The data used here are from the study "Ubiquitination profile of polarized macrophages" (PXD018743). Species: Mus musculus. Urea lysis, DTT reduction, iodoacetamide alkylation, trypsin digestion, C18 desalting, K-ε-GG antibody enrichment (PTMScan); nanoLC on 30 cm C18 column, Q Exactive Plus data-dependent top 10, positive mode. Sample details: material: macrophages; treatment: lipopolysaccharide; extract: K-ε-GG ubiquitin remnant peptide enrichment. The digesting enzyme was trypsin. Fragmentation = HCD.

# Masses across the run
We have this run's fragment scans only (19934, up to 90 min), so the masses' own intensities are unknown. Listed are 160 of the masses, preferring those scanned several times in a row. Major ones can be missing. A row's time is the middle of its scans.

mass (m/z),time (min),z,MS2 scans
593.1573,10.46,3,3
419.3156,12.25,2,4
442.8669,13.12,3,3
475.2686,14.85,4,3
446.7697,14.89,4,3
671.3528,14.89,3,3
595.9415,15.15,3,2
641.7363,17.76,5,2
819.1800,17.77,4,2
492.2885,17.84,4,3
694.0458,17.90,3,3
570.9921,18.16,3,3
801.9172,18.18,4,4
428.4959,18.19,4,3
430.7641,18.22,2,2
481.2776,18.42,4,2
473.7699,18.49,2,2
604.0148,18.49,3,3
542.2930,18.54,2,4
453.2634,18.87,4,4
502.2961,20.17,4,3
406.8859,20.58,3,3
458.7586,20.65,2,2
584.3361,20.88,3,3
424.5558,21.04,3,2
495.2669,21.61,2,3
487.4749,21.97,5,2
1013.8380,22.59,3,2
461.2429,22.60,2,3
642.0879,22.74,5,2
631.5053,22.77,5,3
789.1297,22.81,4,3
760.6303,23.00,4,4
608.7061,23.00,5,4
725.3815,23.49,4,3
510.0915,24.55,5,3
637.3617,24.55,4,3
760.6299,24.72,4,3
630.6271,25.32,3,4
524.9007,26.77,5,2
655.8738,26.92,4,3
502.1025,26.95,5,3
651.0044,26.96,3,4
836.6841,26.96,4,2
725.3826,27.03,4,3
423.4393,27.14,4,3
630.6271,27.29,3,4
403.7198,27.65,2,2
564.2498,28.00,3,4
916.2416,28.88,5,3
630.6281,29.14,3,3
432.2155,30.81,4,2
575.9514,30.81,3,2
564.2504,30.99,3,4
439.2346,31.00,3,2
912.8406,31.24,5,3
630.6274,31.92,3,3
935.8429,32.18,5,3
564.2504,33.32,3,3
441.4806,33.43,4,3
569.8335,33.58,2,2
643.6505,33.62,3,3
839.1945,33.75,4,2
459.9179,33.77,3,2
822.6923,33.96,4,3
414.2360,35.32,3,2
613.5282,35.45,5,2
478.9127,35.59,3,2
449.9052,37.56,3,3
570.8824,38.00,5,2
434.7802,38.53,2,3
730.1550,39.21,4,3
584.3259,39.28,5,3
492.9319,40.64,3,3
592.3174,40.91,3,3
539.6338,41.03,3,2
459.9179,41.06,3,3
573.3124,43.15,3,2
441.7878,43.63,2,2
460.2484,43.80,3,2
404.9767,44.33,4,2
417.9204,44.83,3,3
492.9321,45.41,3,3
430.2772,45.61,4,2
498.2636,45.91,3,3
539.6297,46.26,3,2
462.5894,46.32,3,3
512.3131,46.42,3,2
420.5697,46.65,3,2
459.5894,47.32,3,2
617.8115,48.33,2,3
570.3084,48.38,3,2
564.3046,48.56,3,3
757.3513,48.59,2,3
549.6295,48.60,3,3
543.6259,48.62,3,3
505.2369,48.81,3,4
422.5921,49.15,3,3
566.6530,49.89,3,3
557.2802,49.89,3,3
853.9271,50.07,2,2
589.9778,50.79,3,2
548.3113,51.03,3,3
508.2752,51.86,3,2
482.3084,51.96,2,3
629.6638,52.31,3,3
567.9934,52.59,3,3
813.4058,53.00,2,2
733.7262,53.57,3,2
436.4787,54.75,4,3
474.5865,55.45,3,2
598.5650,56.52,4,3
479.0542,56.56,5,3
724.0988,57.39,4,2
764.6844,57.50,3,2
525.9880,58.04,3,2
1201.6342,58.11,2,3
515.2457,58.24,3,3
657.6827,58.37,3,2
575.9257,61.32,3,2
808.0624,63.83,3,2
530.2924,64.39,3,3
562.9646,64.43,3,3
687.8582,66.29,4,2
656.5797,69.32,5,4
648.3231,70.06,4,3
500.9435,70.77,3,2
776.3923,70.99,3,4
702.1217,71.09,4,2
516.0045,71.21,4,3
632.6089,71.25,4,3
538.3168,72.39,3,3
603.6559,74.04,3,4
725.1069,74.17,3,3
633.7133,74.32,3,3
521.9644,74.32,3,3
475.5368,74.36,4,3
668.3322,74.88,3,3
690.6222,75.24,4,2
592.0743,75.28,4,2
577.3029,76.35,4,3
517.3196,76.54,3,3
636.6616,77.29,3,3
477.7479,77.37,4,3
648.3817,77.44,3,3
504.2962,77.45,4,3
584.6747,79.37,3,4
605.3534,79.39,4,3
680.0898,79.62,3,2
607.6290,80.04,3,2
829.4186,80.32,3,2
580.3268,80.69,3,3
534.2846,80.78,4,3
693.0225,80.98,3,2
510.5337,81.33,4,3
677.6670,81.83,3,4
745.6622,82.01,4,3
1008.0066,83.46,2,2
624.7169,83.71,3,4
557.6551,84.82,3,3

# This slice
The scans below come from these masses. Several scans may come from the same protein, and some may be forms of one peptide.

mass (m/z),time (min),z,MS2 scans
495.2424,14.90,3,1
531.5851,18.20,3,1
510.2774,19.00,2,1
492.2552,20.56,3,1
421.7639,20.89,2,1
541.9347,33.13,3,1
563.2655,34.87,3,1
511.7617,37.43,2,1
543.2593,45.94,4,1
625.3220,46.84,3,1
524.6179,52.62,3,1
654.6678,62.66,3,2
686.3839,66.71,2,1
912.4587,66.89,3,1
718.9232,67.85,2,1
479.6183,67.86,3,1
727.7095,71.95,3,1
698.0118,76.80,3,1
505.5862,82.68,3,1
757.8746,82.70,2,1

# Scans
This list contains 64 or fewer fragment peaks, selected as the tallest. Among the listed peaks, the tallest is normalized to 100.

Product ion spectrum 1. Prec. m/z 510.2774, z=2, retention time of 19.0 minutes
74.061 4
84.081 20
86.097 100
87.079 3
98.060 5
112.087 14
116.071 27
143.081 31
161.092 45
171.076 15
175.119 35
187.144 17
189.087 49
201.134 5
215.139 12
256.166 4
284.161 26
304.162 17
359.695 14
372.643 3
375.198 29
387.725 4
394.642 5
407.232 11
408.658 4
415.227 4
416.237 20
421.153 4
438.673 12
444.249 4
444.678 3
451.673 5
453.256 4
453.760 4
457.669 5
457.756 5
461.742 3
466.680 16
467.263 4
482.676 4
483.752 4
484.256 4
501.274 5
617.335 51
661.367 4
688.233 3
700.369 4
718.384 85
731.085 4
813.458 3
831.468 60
Annotated peaks:
175.119 y1+
304.162 y2+
375.198 y3+
617.335 y4+
718.384 y5+
359.695 y5++
831.468 y6+
416.237 y6++
189.087 b2+
700.369 y5-H2O+
813.458 y6-H2O+
407.232 y6-H2O++
457.756 y7-H2O++
171.076 b2-H2O+
284.161 b3-H2O+
161.092 a2+
501.274 prec-H2O++
187.144 internal TL-CO
215.139 internal TL
415.227 internal TK[GG]A
74.061 immonium T
86.097 immonium L/I
112.087 immonium R-NH3
Suggested sequence: STLTK[GG]AER, probability 0.99

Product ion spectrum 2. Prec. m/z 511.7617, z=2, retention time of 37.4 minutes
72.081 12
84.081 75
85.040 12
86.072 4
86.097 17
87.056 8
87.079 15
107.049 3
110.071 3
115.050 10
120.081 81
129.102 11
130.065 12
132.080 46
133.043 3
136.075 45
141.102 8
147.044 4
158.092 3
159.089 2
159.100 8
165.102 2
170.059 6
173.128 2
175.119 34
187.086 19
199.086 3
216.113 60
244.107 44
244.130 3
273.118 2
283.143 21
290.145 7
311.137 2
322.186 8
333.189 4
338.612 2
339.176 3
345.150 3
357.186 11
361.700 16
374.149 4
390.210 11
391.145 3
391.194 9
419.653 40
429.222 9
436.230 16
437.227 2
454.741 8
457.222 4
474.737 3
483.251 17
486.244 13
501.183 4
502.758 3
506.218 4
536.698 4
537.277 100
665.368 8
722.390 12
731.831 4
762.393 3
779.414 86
Annotated peaks:
175.119 y1+
322.186 y2+
436.230 y3+
537.277 y4+
779.414 y5+
390.210 y5++
483.251 y6++
244.107 b2+
486.244 b3+
158.092 y1-NH3+
762.393 y5-NH3+
474.737 y6-NH3++
216.113 a2+
502.758 prec-H2O++
429.222 internal WK[GG]
87.056 immonium N
120.081 immonium F
159.089 immonium W
Suggested sequence: GWK[GG]TNFR, probability 0.99

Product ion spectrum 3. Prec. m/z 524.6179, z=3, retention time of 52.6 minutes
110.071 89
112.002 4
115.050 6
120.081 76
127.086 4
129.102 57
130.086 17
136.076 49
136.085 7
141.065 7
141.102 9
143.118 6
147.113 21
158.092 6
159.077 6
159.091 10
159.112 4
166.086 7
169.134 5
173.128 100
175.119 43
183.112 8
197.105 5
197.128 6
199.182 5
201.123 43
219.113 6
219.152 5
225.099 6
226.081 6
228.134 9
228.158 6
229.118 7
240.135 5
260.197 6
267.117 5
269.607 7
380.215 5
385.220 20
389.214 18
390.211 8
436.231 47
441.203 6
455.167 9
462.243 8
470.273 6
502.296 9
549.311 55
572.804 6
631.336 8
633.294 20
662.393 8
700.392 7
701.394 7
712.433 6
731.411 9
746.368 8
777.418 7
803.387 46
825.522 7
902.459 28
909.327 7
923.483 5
Annotated peaks:
175.119 y1+
389.214 y3+
502.296 y4+
631.336 y5+
746.368 y6+
803.387 y7+
902.459 y8+
572.804 y9++
201.123 b2+
158.092 y1-NH3+
183.112 b2-H2O+
923.483 b8-H2O+
173.128 a2+
470.273 internal LNK[GG]
Suggested sequence: TVLNK[GG]VGDEIVDR, probability 0.99

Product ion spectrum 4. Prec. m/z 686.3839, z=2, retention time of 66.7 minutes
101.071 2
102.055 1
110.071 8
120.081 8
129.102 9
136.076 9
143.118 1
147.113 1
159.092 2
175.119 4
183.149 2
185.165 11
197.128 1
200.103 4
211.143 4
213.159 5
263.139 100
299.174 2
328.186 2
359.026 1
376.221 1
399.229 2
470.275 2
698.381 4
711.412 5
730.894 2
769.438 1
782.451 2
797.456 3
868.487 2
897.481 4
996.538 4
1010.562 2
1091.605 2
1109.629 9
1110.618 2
Annotated peaks: none made
Suggested sequence: none found

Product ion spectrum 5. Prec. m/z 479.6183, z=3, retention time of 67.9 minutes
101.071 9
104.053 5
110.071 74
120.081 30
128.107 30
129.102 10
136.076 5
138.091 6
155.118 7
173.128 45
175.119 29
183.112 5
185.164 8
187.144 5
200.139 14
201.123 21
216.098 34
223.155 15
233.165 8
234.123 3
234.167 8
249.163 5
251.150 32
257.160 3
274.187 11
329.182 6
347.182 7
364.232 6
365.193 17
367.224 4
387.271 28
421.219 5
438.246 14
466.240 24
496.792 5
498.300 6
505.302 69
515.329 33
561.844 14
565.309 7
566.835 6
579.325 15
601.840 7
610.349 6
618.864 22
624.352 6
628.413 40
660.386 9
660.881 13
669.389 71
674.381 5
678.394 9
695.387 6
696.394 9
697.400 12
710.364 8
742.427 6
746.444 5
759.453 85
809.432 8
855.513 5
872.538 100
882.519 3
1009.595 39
Annotated peaks:
175.119 y1+
274.187 y2+
387.271 y3+
515.329 y4+
628.413 y5+
759.453 y6+
872.538 y7+
1009.595 y8+
505.302 y8++
561.844 y9++
618.864 y10++
669.389 y11++
201.123 b2+
565.309 b5+
678.394 b6+
809.432 b7+
257.160 y2-NH3+
498.300 y4-NH3+
742.427 y6-NH3+
855.513 y7-NH3+
496.792 y8-NH3++
610.349 y10-NH3++
660.881 y11-NH3++
183.112 b2-H2O+
660.386 b6-H2O+
173.128 a2+
216.098 internal TN
223.155 internal LH-CO
251.150 internal LH
329.182 internal TNL
364.232 internal LHL
365.193 internal NLH
466.240 internal TNLH
101.071 immonium Q
104.053 immonium M
110.071 immonium H
Suggested sequence: VTNLHLMLQLVR, probability 0.99

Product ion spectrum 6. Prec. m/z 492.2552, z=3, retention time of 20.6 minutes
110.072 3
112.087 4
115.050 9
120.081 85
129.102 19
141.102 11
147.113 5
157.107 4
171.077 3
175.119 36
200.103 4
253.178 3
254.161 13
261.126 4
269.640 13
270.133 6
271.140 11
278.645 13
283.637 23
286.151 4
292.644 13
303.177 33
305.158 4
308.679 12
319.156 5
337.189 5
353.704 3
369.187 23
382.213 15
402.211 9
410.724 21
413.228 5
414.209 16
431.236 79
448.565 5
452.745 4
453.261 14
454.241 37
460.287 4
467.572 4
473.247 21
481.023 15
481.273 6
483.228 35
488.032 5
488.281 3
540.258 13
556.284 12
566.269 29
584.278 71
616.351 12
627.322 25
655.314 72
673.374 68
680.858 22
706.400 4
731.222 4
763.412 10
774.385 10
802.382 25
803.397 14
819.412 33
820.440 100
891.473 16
Annotated peaks:
175.119 y1+
303.177 y2+
431.236 y3+
673.374 y4+
337.189 y4++
820.440 y5+
410.724 y5++
891.473 y6+
254.161 b2+
369.187 b3+
483.228 b4+
584.278 b5+
292.644 b5++
655.314 b6+
802.382 b7+
157.107 y1-H2O+
286.151 y2-NH3+
413.228 y3-H2O+
414.209 y3-NH3+
402.211 y5-NH3++
566.269 b5-H2O+
283.637 b5-H2O++
319.156 b6-H2O++
556.284 a5+
627.322 a6+
774.385 a7+
112.087 immonium R-NH3
120.081 immonium F
Suggested sequence: RPDNTAFK[GG]QQR, probability 0.99

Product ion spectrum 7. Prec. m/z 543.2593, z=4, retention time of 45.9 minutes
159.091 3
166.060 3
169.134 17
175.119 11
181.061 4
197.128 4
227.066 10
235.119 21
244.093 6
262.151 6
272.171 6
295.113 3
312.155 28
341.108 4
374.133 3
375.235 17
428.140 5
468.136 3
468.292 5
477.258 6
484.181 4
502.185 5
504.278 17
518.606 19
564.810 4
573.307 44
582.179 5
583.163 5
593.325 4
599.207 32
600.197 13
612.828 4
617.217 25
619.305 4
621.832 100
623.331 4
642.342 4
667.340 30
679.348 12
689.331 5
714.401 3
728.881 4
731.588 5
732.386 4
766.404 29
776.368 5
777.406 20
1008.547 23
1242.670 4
Annotated peaks:
175.119 y1+
262.151 y2+
375.235 y3+
504.278 y4+
667.340 y5+
766.404 y6+
1008.547 y7+
573.307 y8++
621.832 y9++
679.348 y10++
728.881 y11++
777.406 y12++
518.606 y12+++
244.093 b2+
502.185 b5+
617.217 b6+
612.828 y9-H2O++
227.066 b2-NH3+
341.108 b3-NH3+
428.140 b4-NH3+
484.181 b5-H2O+
599.207 b6-H2O+
169.134 internal PV-CO
197.128 internal PV
235.119 internal PH
312.155 internal DPV
374.133 internal DNSG
477.258 internal PHK[GG]
Suggested sequence: QDNSGDPVDPHK[GG]VYELSR, probability 0.99

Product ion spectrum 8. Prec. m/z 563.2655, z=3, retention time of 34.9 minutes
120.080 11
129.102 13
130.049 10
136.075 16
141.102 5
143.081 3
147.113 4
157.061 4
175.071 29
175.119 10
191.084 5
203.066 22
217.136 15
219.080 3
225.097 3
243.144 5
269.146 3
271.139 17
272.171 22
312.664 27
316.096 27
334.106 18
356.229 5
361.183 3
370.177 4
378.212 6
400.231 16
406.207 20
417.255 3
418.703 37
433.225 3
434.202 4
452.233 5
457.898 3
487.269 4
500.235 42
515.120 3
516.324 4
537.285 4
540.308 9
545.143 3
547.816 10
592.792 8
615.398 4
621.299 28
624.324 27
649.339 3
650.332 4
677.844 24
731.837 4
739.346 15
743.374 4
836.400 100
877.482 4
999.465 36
Annotated peaks:
175.119 y1+
272.171 y2+
400.231 y3+
537.285 y4+
269.146 y4++
624.324 y5+
312.664 y5++
739.346 y6+
370.177 y6++
836.400 y7+
418.703 y7++
999.465 y8+
500.235 y8++
621.299 y9++
677.844 y10++
452.233 y10+++
743.374 y11++
203.066 b2+
334.106 b3+
316.096 b3-H2O+
175.071 a2+
191.084 internal SM-CO
219.080 internal SM
225.097 internal SH
356.229 internal LK[GG]
378.212 internal K[GG]Y-CO
406.207 internal K[GG]Y
487.269 internal MLK[GG]
650.332 internal MLK[GG]Y
136.075 immonium Y
Suggested sequence: DSMLK[GG]YPDSHQPR, probability 0.99

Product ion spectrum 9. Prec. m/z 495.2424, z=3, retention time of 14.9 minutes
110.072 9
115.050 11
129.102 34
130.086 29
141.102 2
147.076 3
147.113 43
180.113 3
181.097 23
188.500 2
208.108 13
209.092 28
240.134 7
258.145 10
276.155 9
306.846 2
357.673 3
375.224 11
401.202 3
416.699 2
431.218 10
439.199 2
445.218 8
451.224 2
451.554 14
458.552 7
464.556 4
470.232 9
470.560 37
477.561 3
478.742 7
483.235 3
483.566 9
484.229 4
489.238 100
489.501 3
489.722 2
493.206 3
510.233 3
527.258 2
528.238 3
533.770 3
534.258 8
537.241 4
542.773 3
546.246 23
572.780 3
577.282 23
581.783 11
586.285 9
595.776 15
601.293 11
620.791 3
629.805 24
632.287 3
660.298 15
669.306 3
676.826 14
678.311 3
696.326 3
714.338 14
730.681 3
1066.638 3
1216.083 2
Annotated peaks:
147.113 y1+
276.155 y2+
375.224 y3+
577.282 y5+
714.338 y6+
357.673 y6++
478.742 y7++
542.773 y8++
586.285 y9++
629.805 y10++
528.238 b5+
669.306 b11++
129.102 y1-H2O+
130.086 y1-NH3+
258.145 y2-H2O+
696.326 y6-H2O+
470.232 y7-NH3++
533.770 y8-H2O++
534.258 y8-NH3++
208.108 b2-H2O+
209.092 b2-NH3+
510.233 b5-H2O+
445.218 b7-H2O++
546.246 b9-H2O++
595.776 b10-H2O++
660.298 b11-H2O++
489.238 prec-H2O+++
110.072 immonium H
Suggested sequence: QPSSQK[GG]HSDVEK, probability 0.99

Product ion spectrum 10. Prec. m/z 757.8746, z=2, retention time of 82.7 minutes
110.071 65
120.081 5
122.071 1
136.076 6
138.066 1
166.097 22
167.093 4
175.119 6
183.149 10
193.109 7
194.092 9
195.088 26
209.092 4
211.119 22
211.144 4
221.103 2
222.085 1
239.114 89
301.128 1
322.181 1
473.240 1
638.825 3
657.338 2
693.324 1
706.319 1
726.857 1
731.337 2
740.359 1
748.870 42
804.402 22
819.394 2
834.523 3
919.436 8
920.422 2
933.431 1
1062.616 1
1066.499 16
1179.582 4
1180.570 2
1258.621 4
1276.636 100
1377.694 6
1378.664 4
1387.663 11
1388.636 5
Annotated peaks:
175.119 y1+
657.338 y5+
804.402 y6+
919.436 y7+
1066.499 y8+
1179.582 y9+
1276.636 y10+
638.825 y10++
1377.694 y11+
239.114 b2+
1258.621 y10-H2O+
221.103 b2-H2O+
211.119 a2+
748.870 prec-H2O++
183.149 internal PI-CO
211.144 internal PI
473.240 internal PIFD
110.071 immonium H
120.081 immonium F
Suggested sequence: HTPIFDFSTFFR, probability 0.99

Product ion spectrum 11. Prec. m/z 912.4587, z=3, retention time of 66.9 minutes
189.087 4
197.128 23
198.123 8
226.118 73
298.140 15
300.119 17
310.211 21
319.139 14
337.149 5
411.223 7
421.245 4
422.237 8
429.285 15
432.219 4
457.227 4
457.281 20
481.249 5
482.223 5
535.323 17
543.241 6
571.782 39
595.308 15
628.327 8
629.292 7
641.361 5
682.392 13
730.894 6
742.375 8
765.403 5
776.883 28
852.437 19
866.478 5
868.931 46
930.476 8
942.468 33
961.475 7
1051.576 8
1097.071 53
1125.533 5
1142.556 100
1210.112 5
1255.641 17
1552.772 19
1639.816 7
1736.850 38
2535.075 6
Annotated peaks:
319.139 y2+
432.219 y3+
930.476 y6+
1142.556 y8+
571.782 y8++
1255.641 y9+
628.327 y9++
1552.772 y12+
776.883 y12++
1639.816 y13+
1736.850 y14+
868.931 y14++
942.468 y15++
1097.071 y18++
189.087 b2+
543.241 b5+
852.437 b8+
457.227 y6-NH3++
1125.533 y8-NH3+
300.119 b3-H2O+
197.128 internal PV
198.123 internal PQ-CO
226.118 internal PQ
298.140 internal PAE
310.211 internal PVI
411.223 internal PAEL
422.237 internal PQPV
457.281 internal PVIF
482.223 internal PSPAE
535.323 internal PQPVI
595.308 internal PSPAEL
641.361 internal PVIFPS
682.392 internal PQPVIF
Suggested sequence: TSEPQPVIFPSPAELPDQK[GG]QLHY, probability 0.99

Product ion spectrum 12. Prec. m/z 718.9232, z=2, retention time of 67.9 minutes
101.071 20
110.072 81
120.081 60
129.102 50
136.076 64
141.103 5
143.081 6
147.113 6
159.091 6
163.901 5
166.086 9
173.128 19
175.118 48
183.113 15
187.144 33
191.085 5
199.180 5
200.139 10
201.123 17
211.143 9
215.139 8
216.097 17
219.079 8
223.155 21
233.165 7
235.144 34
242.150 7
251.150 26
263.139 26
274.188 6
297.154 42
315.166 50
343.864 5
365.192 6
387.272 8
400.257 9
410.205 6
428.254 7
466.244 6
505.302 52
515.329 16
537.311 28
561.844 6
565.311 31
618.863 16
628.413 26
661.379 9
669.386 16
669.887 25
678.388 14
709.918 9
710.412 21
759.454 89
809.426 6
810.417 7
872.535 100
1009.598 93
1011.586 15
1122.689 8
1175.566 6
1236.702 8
The same neutral mass as scan 5, at another charge and at about the same time. The peaks in common include that scan's y5+, y6+, y7+, y8+, y8++, y9++, y10++ and y11++.
Annotated peaks:
175.118 y1+
274.188 y2+
387.272 y3+
515.329 y4+
628.413 y5+
759.454 y6+
872.535 y7+
1009.598 y8+
505.302 y8++
1122.689 y9+
561.844 y9++
618.863 y10++
669.386 y11++
201.123 b2+
315.166 b3+
428.254 b4+
565.311 b5+
678.388 b6+
809.426 b7+
183.113 b2-H2O+
297.154 b3-H2O+
173.128 a2+
400.257 a4+
537.311 a5+
709.918 prec-H2O++
710.412 prec-NH3++
216.097 internal TN
223.155 internal LH-CO
242.150 internal LQ
251.150 internal LH
365.192 internal NLH
466.244 internal TNLH
101.071 immonium Q
110.072 immonium H
669.887 y11++ isotope
Suggested sequence: VTNLHLMLQLVR, probability 0.99

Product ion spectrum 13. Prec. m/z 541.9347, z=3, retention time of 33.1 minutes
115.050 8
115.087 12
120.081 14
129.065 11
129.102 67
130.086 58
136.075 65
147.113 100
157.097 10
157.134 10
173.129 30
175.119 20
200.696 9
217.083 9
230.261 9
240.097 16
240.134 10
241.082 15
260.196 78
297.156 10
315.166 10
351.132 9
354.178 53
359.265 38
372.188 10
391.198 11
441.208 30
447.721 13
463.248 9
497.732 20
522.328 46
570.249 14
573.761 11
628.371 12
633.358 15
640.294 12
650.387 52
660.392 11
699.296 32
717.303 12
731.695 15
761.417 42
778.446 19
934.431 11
Annotated peaks:
147.113 y1+
260.196 y2+
359.265 y3+
522.328 y4+
650.387 y5+
778.446 y6+
372.188 b2+
717.303 b5+
129.102 y1-H2O+
130.086 y1-NH3+
633.358 y5-NH3+
761.417 y6-NH3+
354.178 b2-H2O+
441.208 b3-H2O+
570.249 b4-H2O+
699.296 b5-H2O+
217.083 internal SE
391.198 internal QYV
136.075 immonium Y
Suggested sequence: EK[GG]SEEEQQYVIK, probability 0.99

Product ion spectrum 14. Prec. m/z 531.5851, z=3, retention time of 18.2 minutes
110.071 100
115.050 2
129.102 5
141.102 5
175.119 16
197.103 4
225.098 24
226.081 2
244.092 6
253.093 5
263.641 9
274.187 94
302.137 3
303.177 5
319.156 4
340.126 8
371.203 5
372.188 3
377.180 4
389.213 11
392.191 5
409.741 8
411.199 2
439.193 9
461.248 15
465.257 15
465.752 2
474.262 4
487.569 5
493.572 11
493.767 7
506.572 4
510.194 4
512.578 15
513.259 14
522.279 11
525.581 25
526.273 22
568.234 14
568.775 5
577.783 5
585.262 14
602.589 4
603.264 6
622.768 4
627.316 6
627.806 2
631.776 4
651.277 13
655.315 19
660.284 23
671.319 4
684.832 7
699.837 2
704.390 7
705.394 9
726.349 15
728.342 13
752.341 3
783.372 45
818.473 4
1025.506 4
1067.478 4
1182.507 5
Annotated peaks:
175.119 y1+
274.187 y2+
389.213 y3+
526.273 y4+
263.641 y4++
655.315 y5+
726.349 y6+
783.372 y7+
392.191 y7++
1025.506 y8+
513.259 y8++
577.783 y9++
627.316 y10++
684.832 y11++
728.342 y12++
225.098 b2+
340.126 b3+
439.193 b4+
568.234 b5+
1067.478 b9+
660.284 b11++
371.203 y3-H2O+
372.188 y3-NH3+
319.156 y5-H2O++
568.775 y9-H2O++
651.277 b11-H2O++
197.103 a2+
411.199 a4+
525.581 prec-H2O+++
253.093 internal HD
110.071 immonium H
Suggested sequence: HSDVEK[GG]GAEHDVR, probability 0.99

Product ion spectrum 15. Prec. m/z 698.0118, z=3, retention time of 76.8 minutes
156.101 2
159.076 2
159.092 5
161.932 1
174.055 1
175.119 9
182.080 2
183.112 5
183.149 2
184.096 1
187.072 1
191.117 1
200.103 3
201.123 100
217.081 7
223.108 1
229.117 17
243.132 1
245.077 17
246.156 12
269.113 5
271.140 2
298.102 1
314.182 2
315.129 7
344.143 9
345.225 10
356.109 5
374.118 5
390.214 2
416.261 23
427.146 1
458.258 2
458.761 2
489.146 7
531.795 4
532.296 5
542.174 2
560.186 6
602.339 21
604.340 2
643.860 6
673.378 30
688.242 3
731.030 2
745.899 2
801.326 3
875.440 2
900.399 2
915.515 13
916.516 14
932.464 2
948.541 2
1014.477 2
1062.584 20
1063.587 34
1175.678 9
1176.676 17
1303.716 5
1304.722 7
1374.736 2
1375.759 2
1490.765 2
Annotated peaks:
175.119 y1+
246.156 y2+
345.225 y3+
416.261 y4+
602.339 y5+
673.378 y6+
915.515 y7+
458.258 y7++
1062.584 y8+
531.795 y8++
1175.678 y9+
1303.716 y10+
229.117 b2+
344.143 b3+
643.860 y10-NH3++
201.123 a2+
159.076 internal DA-CO
187.072 internal DA
200.103 internal AQ
217.081 internal DE-CO
245.077 internal DE
314.182 internal K[GG]A
315.129 internal DAQ
356.109 internal DEE-H2O
374.118 internal DEE
390.214 internal FK[GG]
489.146 internal DEED
159.092 immonium W
458.761 y7++ isotope
532.296 y8++ isotope
916.516 y7+ isotope
1063.587 y8+ isotope
1176.676 y9+ isotope
1304.722 y10+ isotope
Suggested sequence: DLDEEDAQIFK[GG]AWAVAR selected as M+1, probability 0.99

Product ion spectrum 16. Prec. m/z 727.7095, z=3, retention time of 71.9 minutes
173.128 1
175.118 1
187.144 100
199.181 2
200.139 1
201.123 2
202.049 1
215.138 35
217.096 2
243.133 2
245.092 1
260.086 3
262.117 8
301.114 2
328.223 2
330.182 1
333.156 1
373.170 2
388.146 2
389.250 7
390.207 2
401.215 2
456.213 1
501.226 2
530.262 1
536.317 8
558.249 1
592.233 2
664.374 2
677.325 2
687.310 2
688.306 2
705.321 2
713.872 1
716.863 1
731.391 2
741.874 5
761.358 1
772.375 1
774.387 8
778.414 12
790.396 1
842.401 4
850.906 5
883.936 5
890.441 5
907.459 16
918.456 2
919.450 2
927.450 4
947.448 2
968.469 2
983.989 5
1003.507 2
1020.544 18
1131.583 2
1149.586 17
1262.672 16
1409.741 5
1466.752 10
Annotated peaks:
389.250 y2+
536.317 y3+
664.374 y4+
778.414 y5+
907.459 y6+
1020.544 y7+
1149.586 y8+
1262.672 y9+
1409.741 y10+
1466.752 y11+
883.936 y14++
927.450 y15++
983.989 y16++
215.138 b2+
328.223 b3+
772.375 b8+
919.450 b9+
890.441 y6-NH3+
1003.507 y7-NH3+
1131.583 y8-H2O+
918.456 y15-H2O++
187.144 a2+
173.128 internal LS-CO
201.123 internal LS
243.133 internal LE
260.086 internal SGD
301.114 internal GDQ
333.156 internal QGF
373.170 internal LSGD
388.146 internal SGDQ
Suggested sequence: TILSGDQGFLELENQFK[GG]K, probability 0.99

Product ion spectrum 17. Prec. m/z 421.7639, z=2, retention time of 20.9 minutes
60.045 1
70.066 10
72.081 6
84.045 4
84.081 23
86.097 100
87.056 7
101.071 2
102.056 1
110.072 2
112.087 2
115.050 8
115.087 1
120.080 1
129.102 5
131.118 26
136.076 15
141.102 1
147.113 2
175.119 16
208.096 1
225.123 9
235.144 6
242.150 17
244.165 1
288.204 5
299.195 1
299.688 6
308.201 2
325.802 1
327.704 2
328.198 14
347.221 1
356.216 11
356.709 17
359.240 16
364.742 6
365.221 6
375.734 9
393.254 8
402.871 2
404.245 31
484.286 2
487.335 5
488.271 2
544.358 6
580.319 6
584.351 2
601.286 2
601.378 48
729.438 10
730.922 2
Annotated peaks: none made
Suggested sequence: no peptide assigned

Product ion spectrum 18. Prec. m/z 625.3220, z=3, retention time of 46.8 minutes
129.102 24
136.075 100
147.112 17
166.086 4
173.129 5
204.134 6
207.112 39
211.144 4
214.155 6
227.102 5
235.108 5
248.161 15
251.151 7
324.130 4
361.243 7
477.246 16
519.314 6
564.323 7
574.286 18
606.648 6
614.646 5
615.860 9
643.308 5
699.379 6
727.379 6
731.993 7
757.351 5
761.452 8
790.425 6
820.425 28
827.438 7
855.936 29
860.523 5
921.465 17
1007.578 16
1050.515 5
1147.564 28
Annotated peaks:
147.112 y1+
248.161 y2+
361.243 y3+
790.425 y7+
921.465 y8+
1050.515 y9+
1147.564 y10+
574.286 y10++
820.425 y13++
855.936 y14++
235.108 b2+
477.246 b3+
727.379 b5+
643.308 b10++
757.351 b12++
129.102 y1-H2O+
207.112 a2+
227.102 internal PE
251.151 internal LH
564.323 internal AK[GG]LH
136.075 immonium Y
Suggested sequence: YAK[GG]LHPEMSNLDLTK, probability 0.99

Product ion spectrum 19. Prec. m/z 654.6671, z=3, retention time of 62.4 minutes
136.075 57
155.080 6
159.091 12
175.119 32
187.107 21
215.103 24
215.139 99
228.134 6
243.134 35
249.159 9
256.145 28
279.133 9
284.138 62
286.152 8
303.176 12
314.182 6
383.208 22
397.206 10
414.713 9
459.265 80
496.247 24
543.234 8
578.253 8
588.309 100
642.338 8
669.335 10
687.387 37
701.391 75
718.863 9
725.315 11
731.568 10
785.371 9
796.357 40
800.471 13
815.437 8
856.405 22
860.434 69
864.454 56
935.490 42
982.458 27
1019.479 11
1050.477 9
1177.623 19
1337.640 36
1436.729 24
Annotated peaks:
175.119 y1+
303.176 y2+
459.265 y4+
588.309 y5+
701.391 y6+
864.454 y7+
935.490 y8+
1177.623 y9+
1337.640 y10+
669.335 y10++
1436.729 y11+
718.863 y11++
860.434 y13++
243.134 b2+
785.371 b6+
286.152 y2-NH3+
215.139 a2+
228.134 internal VQ
256.145 internal PW-CO
284.138 internal PW
314.182 internal K[GG]A
383.208 internal PWV
543.234 internal PWVC[Carbamidomethyl]
856.405 internal PWVC[Carbamidomethyl]K[GG]A
136.075 immonium Y
159.091 immonium W
Suggested sequence: LEPWVC[Carbamidomethyl]K[GG]AYLEGVQR, probability 0.99

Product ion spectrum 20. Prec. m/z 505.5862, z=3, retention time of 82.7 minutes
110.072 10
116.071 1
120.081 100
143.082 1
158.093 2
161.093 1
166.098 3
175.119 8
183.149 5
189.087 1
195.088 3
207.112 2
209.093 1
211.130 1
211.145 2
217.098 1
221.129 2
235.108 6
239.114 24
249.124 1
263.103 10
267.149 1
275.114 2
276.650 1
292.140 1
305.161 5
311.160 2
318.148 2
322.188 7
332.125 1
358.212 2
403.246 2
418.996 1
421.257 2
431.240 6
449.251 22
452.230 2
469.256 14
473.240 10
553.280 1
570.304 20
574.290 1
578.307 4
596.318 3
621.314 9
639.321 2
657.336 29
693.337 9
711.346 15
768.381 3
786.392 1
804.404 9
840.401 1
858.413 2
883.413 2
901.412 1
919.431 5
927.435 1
The same neutral mass as scan 10, in a different charge state and at about the same time. The peaks in common include scan 10's b2+, y1+, y5+, y6+ and y7+.
Annotated peaks:
175.119 y1+
322.188 y2+
469.256 y3+
570.304 y4+
657.336 y5+
804.404 y6+
919.431 y7+
239.114 b2+
449.251 b4+
596.318 b5+
711.346 b6+
858.413 b7+
158.093 y1-NH3+
305.161 y2-NH3+
452.230 y3-NH3+
553.280 y4-NH3+
276.650 y4-H2O++
639.321 y5-H2O+
786.392 y6-H2O+
901.412 y7-H2O+
431.240 b4-H2O+
578.307 b5-H2O+
693.337 b6-H2O+
840.401 b7-H2O+
927.435 b8-H2O+
421.257 a4+
161.093 internal ST-CO
183.149 internal PI-CO
189.087 internal ST
207.112 internal FS-CO
211.145 internal PI
217.098 internal FS-H2O
221.129 internal TF-CO
235.108 internal FS
249.124 internal TF
263.103 internal FD
358.212 internal PIF
473.240 internal PIFD
110.072 immonium H
120.081 immonium F
Suggested sequence: HTPIFDFSTFFR, probability 0.99

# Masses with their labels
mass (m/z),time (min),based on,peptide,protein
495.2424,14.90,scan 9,QPSSQK[GG]HSDVEK,Znf451
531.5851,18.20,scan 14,HSDVEK[GG]GAEHDVR,Znf451
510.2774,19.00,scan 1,STLTK[GG]AER,Ubtf
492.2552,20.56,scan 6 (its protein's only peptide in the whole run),RPDNTAFK[GG]QQR,Tmem30a (rests on one peptide)
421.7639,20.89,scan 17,unlabelled,-
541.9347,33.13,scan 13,EK[GG]SEEEQQYVIK,Znf451
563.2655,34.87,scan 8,DSMLK[GG]YPDSHQPR,Hax1
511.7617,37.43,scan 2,GWK[GG]TNFR,Irf7
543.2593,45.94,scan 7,QDNSGDPVDPHK[GG]VYELSR,Irf7
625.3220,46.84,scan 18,YAK[GG]LHPEMSNLDLTK,Ubtf
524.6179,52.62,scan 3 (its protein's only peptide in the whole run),TVLNK[GG]VGDEIVDR,Pld2 (rests on one peptide)
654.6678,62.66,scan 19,LEPWVC[Carbamidomethyl]K[GG]AYLEGVQR,Irf7
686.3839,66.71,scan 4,unlabelled,-
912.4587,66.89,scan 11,TSEPQPVIFPSPAELPDQK[GG]QLHY,Irf7
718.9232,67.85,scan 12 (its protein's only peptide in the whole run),VTNLHLMLQLVR,Uso1 (rests on one peptide)
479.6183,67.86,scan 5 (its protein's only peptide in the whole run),VTNLHLMLQLVR,Uso1 (rests on one peptide)
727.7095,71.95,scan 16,TILSGDQGFLELENQFK[GG]K,Znf451
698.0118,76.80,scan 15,DLDEEDAQIFK[GG]AWAVAR selected as M+1,Irf7
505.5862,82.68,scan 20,HTPIFDFSTFFR,Irf7
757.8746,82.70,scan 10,HTPIFDFSTFFR,Irf7

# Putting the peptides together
- Scans 1 and 18: 2 peptides of Nucleolar transcription factor 1 (Ubtf, P25976). These scans cover residues 130-144 and 280-287 of its 765 residues.
- Scans 2, 7, 10, 11, 15, 19 and 20: 6 peptides of Interferon regulatory factor 7 (Irf7, P70434). These scans cover residues 49-65, 90-96, 109-126, 277-299, 355-366 and 407-421 of its 457 residues.
- Scans 9, 13, 14 and 16: 4 peptides of E3 SUMO-protein ligase ZNF451 (Znf451, Q8C0P7). These scans cover residues 777-788, 844-862 and 972-989 of its 1056 residues.